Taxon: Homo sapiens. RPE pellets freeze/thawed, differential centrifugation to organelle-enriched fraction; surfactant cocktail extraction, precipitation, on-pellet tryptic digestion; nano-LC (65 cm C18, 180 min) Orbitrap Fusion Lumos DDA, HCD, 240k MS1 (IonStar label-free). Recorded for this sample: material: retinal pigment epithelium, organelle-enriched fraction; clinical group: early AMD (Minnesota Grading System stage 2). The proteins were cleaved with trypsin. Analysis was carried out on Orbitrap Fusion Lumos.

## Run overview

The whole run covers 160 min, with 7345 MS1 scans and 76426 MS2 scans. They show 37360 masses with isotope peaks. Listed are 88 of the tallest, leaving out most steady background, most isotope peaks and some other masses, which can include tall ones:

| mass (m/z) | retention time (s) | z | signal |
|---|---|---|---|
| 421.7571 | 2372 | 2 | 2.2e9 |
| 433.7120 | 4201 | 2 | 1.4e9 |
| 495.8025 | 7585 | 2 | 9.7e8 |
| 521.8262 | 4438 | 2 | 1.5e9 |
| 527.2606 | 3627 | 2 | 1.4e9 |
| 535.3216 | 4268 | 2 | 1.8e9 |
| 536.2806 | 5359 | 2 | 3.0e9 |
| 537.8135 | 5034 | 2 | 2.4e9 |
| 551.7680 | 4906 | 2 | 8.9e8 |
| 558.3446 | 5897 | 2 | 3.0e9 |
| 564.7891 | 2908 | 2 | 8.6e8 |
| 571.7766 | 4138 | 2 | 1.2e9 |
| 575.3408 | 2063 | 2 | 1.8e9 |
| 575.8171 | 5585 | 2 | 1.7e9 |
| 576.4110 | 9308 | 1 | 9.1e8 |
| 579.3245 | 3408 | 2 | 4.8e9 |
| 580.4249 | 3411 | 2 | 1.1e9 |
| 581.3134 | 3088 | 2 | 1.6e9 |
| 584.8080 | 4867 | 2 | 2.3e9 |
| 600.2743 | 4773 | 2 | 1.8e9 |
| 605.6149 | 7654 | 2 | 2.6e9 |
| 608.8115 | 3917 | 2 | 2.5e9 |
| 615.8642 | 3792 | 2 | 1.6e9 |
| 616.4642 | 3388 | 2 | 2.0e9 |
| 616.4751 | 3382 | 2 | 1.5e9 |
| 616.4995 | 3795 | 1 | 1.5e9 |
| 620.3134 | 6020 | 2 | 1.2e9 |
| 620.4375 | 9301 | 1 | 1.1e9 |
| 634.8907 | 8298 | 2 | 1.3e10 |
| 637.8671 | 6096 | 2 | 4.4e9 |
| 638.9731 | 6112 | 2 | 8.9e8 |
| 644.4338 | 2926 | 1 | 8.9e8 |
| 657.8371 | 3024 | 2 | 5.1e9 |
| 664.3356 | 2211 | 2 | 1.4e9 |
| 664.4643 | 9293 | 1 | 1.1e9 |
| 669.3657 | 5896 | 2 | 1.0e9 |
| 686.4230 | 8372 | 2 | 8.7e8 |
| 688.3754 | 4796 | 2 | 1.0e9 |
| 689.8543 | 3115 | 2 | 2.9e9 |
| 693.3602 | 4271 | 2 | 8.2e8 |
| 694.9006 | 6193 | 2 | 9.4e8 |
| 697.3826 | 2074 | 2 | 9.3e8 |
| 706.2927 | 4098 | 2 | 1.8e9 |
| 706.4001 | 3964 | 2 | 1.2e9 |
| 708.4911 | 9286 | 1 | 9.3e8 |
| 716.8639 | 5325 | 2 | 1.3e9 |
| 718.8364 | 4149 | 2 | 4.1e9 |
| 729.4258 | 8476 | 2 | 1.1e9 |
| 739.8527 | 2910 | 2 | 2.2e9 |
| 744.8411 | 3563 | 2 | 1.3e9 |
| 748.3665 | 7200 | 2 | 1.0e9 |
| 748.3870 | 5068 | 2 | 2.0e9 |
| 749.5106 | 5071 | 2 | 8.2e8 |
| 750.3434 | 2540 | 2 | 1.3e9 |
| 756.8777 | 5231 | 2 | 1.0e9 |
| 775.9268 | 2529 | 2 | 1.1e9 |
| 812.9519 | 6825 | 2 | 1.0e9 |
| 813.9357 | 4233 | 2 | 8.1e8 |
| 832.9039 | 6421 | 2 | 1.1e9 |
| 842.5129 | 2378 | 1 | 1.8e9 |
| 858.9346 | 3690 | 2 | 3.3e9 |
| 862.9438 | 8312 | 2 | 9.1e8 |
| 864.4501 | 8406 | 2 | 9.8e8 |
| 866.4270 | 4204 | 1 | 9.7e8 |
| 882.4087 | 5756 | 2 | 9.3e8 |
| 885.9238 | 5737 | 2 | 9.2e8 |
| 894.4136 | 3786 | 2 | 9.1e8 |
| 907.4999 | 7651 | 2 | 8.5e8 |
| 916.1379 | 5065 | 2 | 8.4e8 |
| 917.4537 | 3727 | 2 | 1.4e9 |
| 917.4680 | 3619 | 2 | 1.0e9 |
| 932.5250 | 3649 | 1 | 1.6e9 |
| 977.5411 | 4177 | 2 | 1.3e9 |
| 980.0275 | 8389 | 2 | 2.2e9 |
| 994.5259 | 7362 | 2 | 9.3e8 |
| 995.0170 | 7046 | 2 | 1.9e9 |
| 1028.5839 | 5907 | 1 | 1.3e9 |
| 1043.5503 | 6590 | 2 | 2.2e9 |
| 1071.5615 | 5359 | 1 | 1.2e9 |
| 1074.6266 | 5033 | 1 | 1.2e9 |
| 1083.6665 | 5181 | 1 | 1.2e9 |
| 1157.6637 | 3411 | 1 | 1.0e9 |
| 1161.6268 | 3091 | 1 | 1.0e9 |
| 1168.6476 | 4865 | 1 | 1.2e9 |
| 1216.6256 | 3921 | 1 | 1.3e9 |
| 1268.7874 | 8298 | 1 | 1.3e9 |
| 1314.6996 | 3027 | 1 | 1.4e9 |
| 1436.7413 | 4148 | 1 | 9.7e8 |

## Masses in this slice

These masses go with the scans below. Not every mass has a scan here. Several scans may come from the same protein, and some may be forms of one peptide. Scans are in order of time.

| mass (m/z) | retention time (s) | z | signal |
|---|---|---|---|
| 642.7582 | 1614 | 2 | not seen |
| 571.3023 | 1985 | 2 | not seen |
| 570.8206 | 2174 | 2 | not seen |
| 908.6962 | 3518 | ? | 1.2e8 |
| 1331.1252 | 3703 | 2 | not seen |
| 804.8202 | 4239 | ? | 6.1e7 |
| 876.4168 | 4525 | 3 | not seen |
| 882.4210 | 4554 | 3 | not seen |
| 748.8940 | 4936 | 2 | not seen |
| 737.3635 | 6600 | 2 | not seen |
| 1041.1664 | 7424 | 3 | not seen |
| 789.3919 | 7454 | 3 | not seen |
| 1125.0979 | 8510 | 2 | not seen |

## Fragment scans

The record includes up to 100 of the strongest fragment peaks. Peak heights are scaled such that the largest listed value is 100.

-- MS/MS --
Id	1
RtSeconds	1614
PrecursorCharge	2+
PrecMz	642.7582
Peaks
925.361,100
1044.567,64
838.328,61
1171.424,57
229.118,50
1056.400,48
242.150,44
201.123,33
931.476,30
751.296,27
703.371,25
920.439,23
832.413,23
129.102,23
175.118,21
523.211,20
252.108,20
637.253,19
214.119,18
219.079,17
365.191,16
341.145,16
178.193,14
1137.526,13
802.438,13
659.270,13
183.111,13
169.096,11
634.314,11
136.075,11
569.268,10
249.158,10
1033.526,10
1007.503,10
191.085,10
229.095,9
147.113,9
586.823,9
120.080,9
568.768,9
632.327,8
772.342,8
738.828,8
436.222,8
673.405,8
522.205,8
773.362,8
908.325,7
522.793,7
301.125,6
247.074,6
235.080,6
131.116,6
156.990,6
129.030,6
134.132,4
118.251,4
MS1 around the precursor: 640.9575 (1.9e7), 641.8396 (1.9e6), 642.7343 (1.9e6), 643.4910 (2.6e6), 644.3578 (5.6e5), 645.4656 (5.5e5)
Hits:
  IDMSSNNGC(+57.02)MR (confidence 99%)
Protein: Bifunctional glutamate/proline--tRNA ligase (EPRS1, P07814)
Peak identities:
| m/z | ion |
|---|---|
| 175.118 | y1 |
| 523.211 | y4 |
| 637.253 | y5 |
| 751.296 | y6 |
| 838.328 | y7 |
| 925.361 | y8 |
| 1056.400 | y9 |
| 1171.424 | y10 |
| 229.118 | b2 |
| 908.325 | y8-NH3 |
| 201.123 | a2 |
| 191.085 | internal MS-CO |
| 219.079 | internal MS |
| 247.074 | internal DM |

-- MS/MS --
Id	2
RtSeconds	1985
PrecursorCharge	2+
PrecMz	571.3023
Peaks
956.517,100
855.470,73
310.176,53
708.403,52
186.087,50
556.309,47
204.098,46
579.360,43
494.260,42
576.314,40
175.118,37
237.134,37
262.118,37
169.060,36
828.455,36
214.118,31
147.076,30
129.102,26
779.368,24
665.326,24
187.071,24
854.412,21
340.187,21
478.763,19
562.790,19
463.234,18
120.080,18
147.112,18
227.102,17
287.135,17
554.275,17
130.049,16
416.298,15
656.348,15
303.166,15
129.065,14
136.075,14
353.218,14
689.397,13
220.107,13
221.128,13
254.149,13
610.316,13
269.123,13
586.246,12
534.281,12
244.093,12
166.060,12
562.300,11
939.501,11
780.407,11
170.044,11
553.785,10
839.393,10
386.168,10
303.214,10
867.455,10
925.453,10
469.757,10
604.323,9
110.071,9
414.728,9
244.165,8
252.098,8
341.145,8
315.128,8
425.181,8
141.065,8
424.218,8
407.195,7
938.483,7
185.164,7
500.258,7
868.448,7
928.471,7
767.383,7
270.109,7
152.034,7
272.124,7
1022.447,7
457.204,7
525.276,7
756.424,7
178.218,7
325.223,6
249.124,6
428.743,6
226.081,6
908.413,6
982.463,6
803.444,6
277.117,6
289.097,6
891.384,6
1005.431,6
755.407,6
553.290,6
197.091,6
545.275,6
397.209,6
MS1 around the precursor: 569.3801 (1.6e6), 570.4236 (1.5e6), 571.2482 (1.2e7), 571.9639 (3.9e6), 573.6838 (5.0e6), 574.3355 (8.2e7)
Hits:
  GQTFEYLKR (confidence 99%)
Protein: VIP36-like protein (LMAN2L, Q9H0V9)
Peak identities:
| m/z | ion |
|---|---|
| 175.118 | y1 |
| 303.214 | y2 |
| 416.298 | y3 |
| 579.360 | y4 |
| 708.403 | y5 |
| 855.470 | y6 |
| 956.517 | y7 |
| 478.763 | y7^2 |
| 186.087 | b2 |
| 287.135 | b3 |
| 839.393 | b7 |
| 939.501 | y7-NH3 |
| 469.757 | y7-H2O^2 |
| 534.281 | y8-NH3^2 |
| 169.060 | b2-NH3 |
| 269.123 | b3-H2O |
| 270.109 | b3-NH3 |
| 562.300 | prec-H2O^2 |
| 562.790 | prec-NH3^2 |
| 120.080 | F immonium |
| 136.075 | Y immonium |

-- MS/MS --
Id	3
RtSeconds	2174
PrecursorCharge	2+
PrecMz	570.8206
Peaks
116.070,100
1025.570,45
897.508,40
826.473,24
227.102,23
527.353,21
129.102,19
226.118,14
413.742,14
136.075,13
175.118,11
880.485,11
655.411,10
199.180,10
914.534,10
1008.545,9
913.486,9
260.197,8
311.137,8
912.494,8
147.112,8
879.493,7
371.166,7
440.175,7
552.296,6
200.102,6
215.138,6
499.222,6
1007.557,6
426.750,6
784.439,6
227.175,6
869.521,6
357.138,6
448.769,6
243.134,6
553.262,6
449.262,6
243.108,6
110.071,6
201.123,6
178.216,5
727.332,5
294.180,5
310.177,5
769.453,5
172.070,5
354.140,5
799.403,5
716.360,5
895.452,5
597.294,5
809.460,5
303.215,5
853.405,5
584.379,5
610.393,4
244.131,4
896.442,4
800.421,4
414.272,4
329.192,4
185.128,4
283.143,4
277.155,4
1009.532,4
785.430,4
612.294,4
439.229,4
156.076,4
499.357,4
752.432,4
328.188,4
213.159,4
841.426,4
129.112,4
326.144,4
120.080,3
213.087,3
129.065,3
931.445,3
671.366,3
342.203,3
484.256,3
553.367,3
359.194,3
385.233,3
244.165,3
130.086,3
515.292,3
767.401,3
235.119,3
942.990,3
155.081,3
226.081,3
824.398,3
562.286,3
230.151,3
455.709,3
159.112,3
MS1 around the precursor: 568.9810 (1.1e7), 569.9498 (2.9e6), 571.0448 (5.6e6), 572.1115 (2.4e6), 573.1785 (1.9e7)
Hits:
  KTALLGANGAQP (confidence 99%)
Protein: Receptor for retinol uptake STRA6 (STRA6, Q9BX79)
Peak identities:
| m/z | ion |
|---|---|
| 116.070 | y1 |
| 244.131 | y2 |
| 230.151 | b2 |
| 414.272 | b4 |
| 527.353 | b5 |
| 584.379 | b6 |
| 655.411 | b7 |
| 769.453 | b8 |
| 385.233 | b8^2 |
| 826.473 | b9 |
| 413.742 | b9^2 |
| 897.508 | b10 |
| 449.262 | b10^2 |
| 1025.570 | b11 |
| 226.118 | y2-H2O |
| 227.102 | y2-NH3 |
| 752.432 | b8-NH3 |
| 809.460 | b9-NH3 |
| 879.493 | b10-H2O |
| 880.485 | b10-NH3 |
| 1007.557 | b11-H2O |
| 1008.545 | b11-NH3 |
| 499.357 | a5 |
| 869.521 | a10 |
| 129.065 | internal GA |
| 172.070 | internal NG |
| 185.128 | internal AL |
| 199.180 | internal LL-CO |
| 200.102 | internal AQ |
| 227.175 | internal LL |
| 243.108 | internal GAN |
| 371.166 | internal NGAQ |

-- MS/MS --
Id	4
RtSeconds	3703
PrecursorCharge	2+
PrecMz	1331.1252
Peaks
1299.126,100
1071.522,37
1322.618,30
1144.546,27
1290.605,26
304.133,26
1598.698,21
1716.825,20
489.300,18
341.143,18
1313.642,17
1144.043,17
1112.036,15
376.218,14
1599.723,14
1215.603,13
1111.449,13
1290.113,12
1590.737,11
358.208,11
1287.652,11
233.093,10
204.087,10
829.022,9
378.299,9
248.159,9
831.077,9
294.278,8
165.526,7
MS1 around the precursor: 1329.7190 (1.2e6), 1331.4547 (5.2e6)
Hits:
  TMAAPQDSLRPGEEDEGM(+15.99)QLLQTK (confidence 90%)
Protein: Receptor for retinol uptake STRA6 (STRA6, Q9BX79)
Peak identities:
| m/z | ion |
|---|---|
| 248.159 | y2 |
| 376.218 | y3 |
| 489.300 | y4 |
| 1590.737 | y14 |
| 1144.043 | y20^2 |
| 233.093 | b2 |
| 304.133 | b3 |
| 1071.522 | b10 |
| 1598.698 | b15 |
| 358.208 | y3-H2O |
| 1290.605 | y11-NH3 |
| 1112.036 | y20-CH4SO^2 |
| 1299.126 | prec-CH4SO^2 |
| 1322.618 | prec-NH3^2 |
| 341.143 | internal PQD |
| 1144.546 | y20^2 M+1 |

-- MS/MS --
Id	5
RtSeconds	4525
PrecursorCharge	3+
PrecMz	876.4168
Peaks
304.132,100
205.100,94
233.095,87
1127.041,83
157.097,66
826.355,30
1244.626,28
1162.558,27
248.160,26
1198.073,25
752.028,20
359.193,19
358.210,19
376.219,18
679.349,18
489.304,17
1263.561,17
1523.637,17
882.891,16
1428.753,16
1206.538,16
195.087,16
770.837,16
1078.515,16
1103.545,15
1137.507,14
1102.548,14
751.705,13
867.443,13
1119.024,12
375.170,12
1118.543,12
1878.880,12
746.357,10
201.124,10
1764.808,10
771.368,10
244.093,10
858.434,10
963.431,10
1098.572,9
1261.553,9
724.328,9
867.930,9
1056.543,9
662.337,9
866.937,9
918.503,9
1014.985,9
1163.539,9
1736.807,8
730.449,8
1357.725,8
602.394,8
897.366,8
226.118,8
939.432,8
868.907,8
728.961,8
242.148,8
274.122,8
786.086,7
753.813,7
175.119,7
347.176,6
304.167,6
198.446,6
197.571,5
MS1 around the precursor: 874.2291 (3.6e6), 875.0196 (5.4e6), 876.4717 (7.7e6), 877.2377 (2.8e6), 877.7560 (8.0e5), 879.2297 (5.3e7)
Hits:
  TMAAPQDSLRPGEED(-18.01)EGMQLLQTK (confidence 15%)
  TMAAPQD(-18.01)SLRPGEEDEGMQLLQTK (confidence 10%)
Localization is not certain.
Protein: Receptor for retinol uptake STRA6 (STRA6, Q9BX79), if the peptide is right
Peak identities, assuming the first:
| m/z | ion |
|---|---|
| 248.160 | y2 |
| 376.219 | y3 |
| 489.304 | y4 |
| 602.394 | y5 |
| 730.449 | y6 |
| 918.503 | y8 |
| 1078.515 | y19^2 |
| 1127.041 | y20^2 |
| 1162.558 | y21^2 |
| 1198.073 | y22^2 |
| 233.095 | b2 |
| 304.132 | b3 |
| 375.170 | b4 |
| 358.210 | y3-H2O |
| 359.193 | y3-NH3 |
| 1118.543 | y20-NH3^2 |
| 205.100 | a2 |
| 347.176 | a4 |
| 201.124 | internal SL |
| 226.118 | internal PQ |
| 242.148 | internal QL |
| 244.093 | internal QD |
| 274.122 | internal MAA |

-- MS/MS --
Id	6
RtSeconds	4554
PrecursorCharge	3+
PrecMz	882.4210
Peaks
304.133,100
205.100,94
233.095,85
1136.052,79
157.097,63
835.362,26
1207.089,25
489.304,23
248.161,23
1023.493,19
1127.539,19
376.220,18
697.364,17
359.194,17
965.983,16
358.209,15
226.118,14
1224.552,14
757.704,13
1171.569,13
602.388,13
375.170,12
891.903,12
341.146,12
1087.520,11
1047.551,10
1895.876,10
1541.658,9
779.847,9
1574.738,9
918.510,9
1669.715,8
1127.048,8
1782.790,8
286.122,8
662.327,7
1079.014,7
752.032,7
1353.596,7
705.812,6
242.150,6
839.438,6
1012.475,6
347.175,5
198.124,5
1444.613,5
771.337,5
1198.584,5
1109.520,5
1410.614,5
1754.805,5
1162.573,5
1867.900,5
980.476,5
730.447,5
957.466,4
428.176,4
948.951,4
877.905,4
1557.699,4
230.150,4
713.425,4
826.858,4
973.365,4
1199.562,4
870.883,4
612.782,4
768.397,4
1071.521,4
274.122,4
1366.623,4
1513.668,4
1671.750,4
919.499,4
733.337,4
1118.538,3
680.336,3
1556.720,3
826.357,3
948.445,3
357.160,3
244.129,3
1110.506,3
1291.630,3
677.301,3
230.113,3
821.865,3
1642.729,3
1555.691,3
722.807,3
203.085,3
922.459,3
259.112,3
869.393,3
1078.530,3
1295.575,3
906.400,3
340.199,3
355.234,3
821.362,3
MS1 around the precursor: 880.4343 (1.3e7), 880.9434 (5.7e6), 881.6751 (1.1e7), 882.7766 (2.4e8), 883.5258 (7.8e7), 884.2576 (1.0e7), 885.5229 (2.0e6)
Compared with scan 4, the neutral mass is about 15.99 Da lighter. The peaks in common include scan 4's b2, b3, b10, y2, y3 and y4. Moved by the same mass, divided by the ion's charge: that scan's y14 to 1574.738, y20^2 to 1136.052.
Hits:
  TMAAPQDSLRPGEEDEGMQLLQTK (confidence 99%)
Protein: Receptor for retinol uptake STRA6 (STRA6, Q9BX79)
Peak identities:
| m/z | ion |
|---|---|
| 248.161 | y2 |
| 376.220 | y3 |
| 489.304 | y4 |
| 602.388 | y5 |
| 730.447 | y6 |
| 918.510 | y8 |
| 1047.551 | y9 |
| 1162.573 | y10 |
| 1291.630 | y11 |
| 1574.738 | y14 |
| 922.459 | y16^2 |
| 965.983 | y17^2 |
| 1023.493 | y18^2 |
| 1087.520 | y19^2 |
| 1136.052 | y20^2 |
| 1171.569 | y21^2 |
| 1207.089 | y22^2 |
| 233.095 | b2 |
| 304.133 | b3 |
| 375.170 | b4 |
| 1071.521 | b10 |
| 1199.562 | b22^2 |
| 230.150 | y2-H2O |
| 358.209 | y3-H2O |
| 359.194 | y3-NH3 |
| 713.425 | y6-NH3 |
| 1556.720 | y14-H2O |
| 1557.699 | y14-NH3 |
| 957.466 | y17-NH3^2 |
| 1079.014 | y19-NH3^2 |
| 1127.048 | y20-H2O^2 |
| 1127.539 | y20-NH3^2 |
| 1198.584 | y22-NH3^2 |
| 286.122 | b3-H2O |
| 357.160 | b4-H2O |
| 733.337 | b14-H2O^2 |
| 205.100 | a2 |
| 347.175 | a4 |
| 198.124 | internal PQ-CO |
| 203.085 | internal MA |
| 226.118 | internal PQ |
| 230.113 | internal QT |
| 242.150 | internal QL |
| 274.122 | internal MAA |
| 341.146 | internal PQD |
| 355.234 | internal QLL |
| 428.176 | internal PQDS |
| 697.364 | internal PQDSLR |

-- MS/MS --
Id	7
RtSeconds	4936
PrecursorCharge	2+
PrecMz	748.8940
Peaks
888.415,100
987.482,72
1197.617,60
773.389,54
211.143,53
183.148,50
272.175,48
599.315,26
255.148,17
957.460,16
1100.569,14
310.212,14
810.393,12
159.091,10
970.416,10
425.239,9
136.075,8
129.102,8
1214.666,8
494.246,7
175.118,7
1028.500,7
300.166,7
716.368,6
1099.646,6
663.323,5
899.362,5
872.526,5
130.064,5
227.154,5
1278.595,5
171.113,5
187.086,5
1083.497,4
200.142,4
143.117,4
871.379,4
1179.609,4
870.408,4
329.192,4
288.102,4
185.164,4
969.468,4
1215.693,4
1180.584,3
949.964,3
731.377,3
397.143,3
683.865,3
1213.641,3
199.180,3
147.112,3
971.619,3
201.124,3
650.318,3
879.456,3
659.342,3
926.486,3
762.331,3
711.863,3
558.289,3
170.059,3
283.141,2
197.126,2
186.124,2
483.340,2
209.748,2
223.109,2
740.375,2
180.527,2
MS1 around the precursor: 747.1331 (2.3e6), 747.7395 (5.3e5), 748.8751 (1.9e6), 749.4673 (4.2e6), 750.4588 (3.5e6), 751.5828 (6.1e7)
Hits:
  WIPLVN(+0.98)GGTTQGPR (confidence 99%)
Protein: Mitochondrial Rho GTPase 2 (RHOT2, Q8IXI1)
Peak identities:
| m/z | ion |
|---|---|
| 175.118 | y1 |
| 272.175 | y2 |
| 329.192 | y3 |
| 659.342 | y6 |
| 716.368 | y7 |
| 773.389 | y8 |
| 888.415 | y9 |
| 987.482 | y10 |
| 494.246 | y10^2 |
| 1100.569 | y11 |
| 1197.617 | y12 |
| 599.315 | y12^2 |
| 300.166 | b2 |
| 255.148 | y2-NH3 |
| 870.408 | y9-H2O |
| 871.379 | y9-NH3 |
| 969.468 | y10-H2O |
| 1179.609 | y12-H2O |
| 1180.584 | y12-NH3 |
| 740.375 | prec-NH3^2 |
| 183.148 | internal IP-CO |
| 211.143 | internal IP |
| 283.141 | internal QGP |
| 310.212 | internal PLV |
| 425.239 | internal PLVN(+0.98) |
| 159.091 | W immonium |

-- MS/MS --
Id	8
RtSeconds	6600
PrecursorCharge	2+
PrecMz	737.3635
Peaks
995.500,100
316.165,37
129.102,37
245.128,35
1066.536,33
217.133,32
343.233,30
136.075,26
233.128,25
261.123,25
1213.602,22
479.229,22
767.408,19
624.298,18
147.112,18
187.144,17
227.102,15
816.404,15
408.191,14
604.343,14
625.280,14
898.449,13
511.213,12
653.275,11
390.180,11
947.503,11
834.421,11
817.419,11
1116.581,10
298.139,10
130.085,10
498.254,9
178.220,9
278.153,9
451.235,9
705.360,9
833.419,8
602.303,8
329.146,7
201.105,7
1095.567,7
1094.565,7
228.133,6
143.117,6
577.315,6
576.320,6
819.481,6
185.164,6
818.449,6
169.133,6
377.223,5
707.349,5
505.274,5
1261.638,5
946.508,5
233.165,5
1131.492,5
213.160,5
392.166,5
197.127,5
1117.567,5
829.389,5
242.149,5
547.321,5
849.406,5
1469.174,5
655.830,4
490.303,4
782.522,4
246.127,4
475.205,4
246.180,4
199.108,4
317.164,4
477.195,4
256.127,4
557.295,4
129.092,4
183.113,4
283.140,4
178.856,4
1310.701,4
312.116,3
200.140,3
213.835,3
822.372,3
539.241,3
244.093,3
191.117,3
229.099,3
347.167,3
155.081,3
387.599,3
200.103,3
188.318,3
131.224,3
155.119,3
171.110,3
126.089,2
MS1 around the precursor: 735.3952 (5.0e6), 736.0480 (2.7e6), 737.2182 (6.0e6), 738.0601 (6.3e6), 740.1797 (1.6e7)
Hits:
  YPFAPMYGGFPVK (confidence 99%)
Protein: DGAT1/2-independent enzyme synthesizing storage lipids (TMEM68, Q96MH6)
Peak identities:
| m/z | ion |
|---|---|
| 147.112 | y1 |
| 246.180 | y2 |
| 343.233 | y3 |
| 490.303 | y4 |
| 547.321 | y5 |
| 604.343 | y6 |
| 767.408 | y7 |
| 898.449 | y8 |
| 995.500 | y9 |
| 498.254 | y9^2 |
| 1066.536 | y10 |
| 1213.602 | y11 |
| 655.830 | y12^2 |
| 261.123 | b2 |
| 408.191 | b3 |
| 479.229 | b4 |
| 1131.492 | b10 |
| 129.102 | y1-H2O |
| 130.085 | y1-NH3 |
| 390.180 | b3-H2O |
| 233.128 | a2 |
| 451.235 | a4 |
| 169.133 | internal PV-CO |
| 197.127 | internal PV |
| 201.105 | internal PM-CO |
| 217.133 | internal PF-CO |
| 229.099 | internal PM |
| 245.128 | internal PF |
| 316.165 | internal PFA |
| 392.166 | internal PMY |
| 653.275 | internal PMYGGF |
| 136.075 | Y immonium |
Probable second peptide in the scan: TLKPGTMSPEAFLQEAQVMK (3+, m/z 736.05): y2 278.153, y3 377.223, y5 576.320, y6 705.360, y7 833.419

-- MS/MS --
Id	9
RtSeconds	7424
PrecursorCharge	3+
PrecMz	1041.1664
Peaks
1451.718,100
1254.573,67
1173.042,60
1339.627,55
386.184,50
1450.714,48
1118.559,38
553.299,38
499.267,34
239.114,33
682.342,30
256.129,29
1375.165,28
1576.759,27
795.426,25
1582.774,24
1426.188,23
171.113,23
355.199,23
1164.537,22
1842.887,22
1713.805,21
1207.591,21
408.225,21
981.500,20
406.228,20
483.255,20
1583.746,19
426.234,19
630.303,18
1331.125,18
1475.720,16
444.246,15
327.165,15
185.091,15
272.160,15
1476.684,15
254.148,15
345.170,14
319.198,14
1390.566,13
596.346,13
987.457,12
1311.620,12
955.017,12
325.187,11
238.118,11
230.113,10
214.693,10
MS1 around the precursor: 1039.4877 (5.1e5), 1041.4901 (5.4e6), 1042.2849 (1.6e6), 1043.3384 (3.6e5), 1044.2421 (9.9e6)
Hits:
  VATTAGLYGSNLMEHTEIDHWLEFSATK (confidence 99%)
Protein: Bifunctional glutamate/proline--tRNA ligase (EPRS1, P07814)
Peak identities:
| m/z | ion |
|---|---|
| 319.198 | y3 |
| 406.228 | y4 |
| 553.299 | y5 |
| 682.342 | y6 |
| 795.426 | y7 |
| 981.500 | y8 |
| 1118.559 | y9 |
| 1475.720 | y12 |
| 1576.759 | y13 |
| 1713.805 | y14 |
| 1842.887 | y15 |
| 987.457 | y16^2 |
| 1173.042 | y20^2 |
| 1254.573 | y21^2 |
| 1339.627 | y23^2 |
| 1375.165 | y24^2 |
| 171.113 | b2 |
| 272.160 | b3 |
| 444.246 | b5 |
| 1164.537 | y20-NH3^2 |
| 1331.125 | y23-NH3^2 |
| 254.148 | b3-H2O |
| 355.199 | b4-H2O |
| 426.234 | b5-H2O |
| 483.255 | b6-H2O |
| 596.346 | b7-H2O |
| 230.113 | internal TAG |
Probable second peptide in the scan: THFLMPFPVNYVGEC(+57.02)IR (2+, m/z 1040.51): b2 239.114, b3 386.184, b4 499.267, b5 630.303, y12 1450.714

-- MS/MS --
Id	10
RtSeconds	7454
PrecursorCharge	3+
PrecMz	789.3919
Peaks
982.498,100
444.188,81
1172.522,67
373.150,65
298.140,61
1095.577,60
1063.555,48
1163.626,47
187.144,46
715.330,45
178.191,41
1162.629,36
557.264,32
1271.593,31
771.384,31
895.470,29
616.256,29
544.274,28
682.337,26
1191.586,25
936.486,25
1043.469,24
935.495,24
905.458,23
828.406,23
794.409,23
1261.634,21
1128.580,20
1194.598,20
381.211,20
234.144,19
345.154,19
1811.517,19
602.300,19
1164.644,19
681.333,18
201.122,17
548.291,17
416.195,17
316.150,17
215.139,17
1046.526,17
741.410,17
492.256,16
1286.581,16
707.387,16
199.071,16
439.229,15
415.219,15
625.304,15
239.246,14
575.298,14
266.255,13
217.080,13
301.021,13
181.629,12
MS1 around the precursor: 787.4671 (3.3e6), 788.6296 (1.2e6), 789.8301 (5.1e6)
Hits:
  (-17.03)-QNFALGKGDEEVISTLHYFSK (confidence 99%)
Protein: DCC-interacting protein 13-beta (APPL2, Q8NEU8)
Peak identities:
| m/z | ion |
|---|---|
| 234.144 | y2 |
| 381.211 | y3 |
| 544.274 | y4 |
| 681.333 | y5 |
| 794.409 | y6 |
| 895.470 | y7 |
| 982.498 | y8 |
| 1095.577 | y9 |
| 548.291 | y9^2 |
| 905.458 | y16^2 |
| 373.150 | b3 |
| 444.188 | b4 |
| 557.264 | b5 |
| 1043.469 | b10 |
| 1172.522 | b11 |
| 1271.593 | b12 |
| 439.229 | y7-H2O^2 |
| 345.154 | a3 |
| 187.144 | internal TL-CO |
| 201.122 | internal IS |
| 215.139 | internal TL |

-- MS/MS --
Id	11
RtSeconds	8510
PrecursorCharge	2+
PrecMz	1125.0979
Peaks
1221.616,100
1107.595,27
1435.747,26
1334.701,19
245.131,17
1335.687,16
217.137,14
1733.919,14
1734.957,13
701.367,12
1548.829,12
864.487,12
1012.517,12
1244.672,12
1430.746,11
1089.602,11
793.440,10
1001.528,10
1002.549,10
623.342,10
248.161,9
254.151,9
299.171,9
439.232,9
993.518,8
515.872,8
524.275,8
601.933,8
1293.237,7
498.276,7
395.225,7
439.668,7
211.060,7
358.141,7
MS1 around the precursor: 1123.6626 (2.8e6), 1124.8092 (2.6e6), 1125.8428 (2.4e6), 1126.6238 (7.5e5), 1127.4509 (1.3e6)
Hits:
  LMISAGQLTLPMEAGLVEFTK (confidence 99%)
Protein: Lysophosphatidylcholine acyltransferase 2 (LPCAT2, Q7L5N7)
Peak identities:
| m/z | ion |
|---|---|
| 248.161 | y2 |
| 395.225 | y3 |
| 524.275 | y4 |
| 623.342 | y5 |
| 793.440 | y7 |
| 864.487 | y8 |
| 993.518 | y9 |
| 1221.616 | y11 |
| 1334.701 | y12 |
| 1435.747 | y13 |
| 1548.829 | y14 |
| 1733.919 | y16 |
| 245.131 | b2 |
| 701.367 | b7 |
| 498.276 | b5-H2O |
| 217.137 | a2 |
| 299.171 | internal GQL |
| 358.141 | internal PME |

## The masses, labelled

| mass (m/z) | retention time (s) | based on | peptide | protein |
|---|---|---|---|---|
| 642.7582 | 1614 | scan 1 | IDMSSNNGC(+57.02)MR | EPRS1 |
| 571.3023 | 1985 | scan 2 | GQTFEYLKR | LMAN2L |
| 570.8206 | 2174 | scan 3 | KTALLGANGAQP | STRA6 |
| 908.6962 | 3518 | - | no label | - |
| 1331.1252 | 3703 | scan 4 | TMAAPQDSLRPGEEDEGM(+15.99)QLLQTK | STRA6 |
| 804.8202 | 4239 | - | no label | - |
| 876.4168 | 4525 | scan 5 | TMAAPQDSLRPGEED(-18.01)EGMQLLQTK (only a guess) | STRA6, if the peptide is right |
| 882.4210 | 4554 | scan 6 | TMAAPQDSLRPGEEDEGMQLLQTK | STRA6 |
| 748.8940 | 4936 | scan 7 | WIPLVN(+0.98)GGTTQGPR | RHOT2 |
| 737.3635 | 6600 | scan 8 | YPFAPMYGGFPVK | TMEM68 |
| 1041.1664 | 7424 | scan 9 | VATTAGLYGSNLMEHTEIDHWLEFSATK | EPRS1 |
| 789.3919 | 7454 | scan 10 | (-17.03)-QNFALGKGDEEVISTLHYFSK | APPL2 |
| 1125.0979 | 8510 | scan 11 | LMISAGQLTLPMEAGLVEFTK | LPCAT2 |

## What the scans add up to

- Scans 1 and 9: 2 peptides of Bifunctional glutamate/proline--tRNA ligase (EPRS1, P07814). These scans cover residues 61-88 and 342-352 of its 1512 residues.
- Scans 3, 4 and 6: 2 peptides of Receptor for retinol uptake STRA6 (STRA6, Q9BX79). These scans cover residues 598-621 and 656-667 of its 667 residues. Scan 5 may belong here too.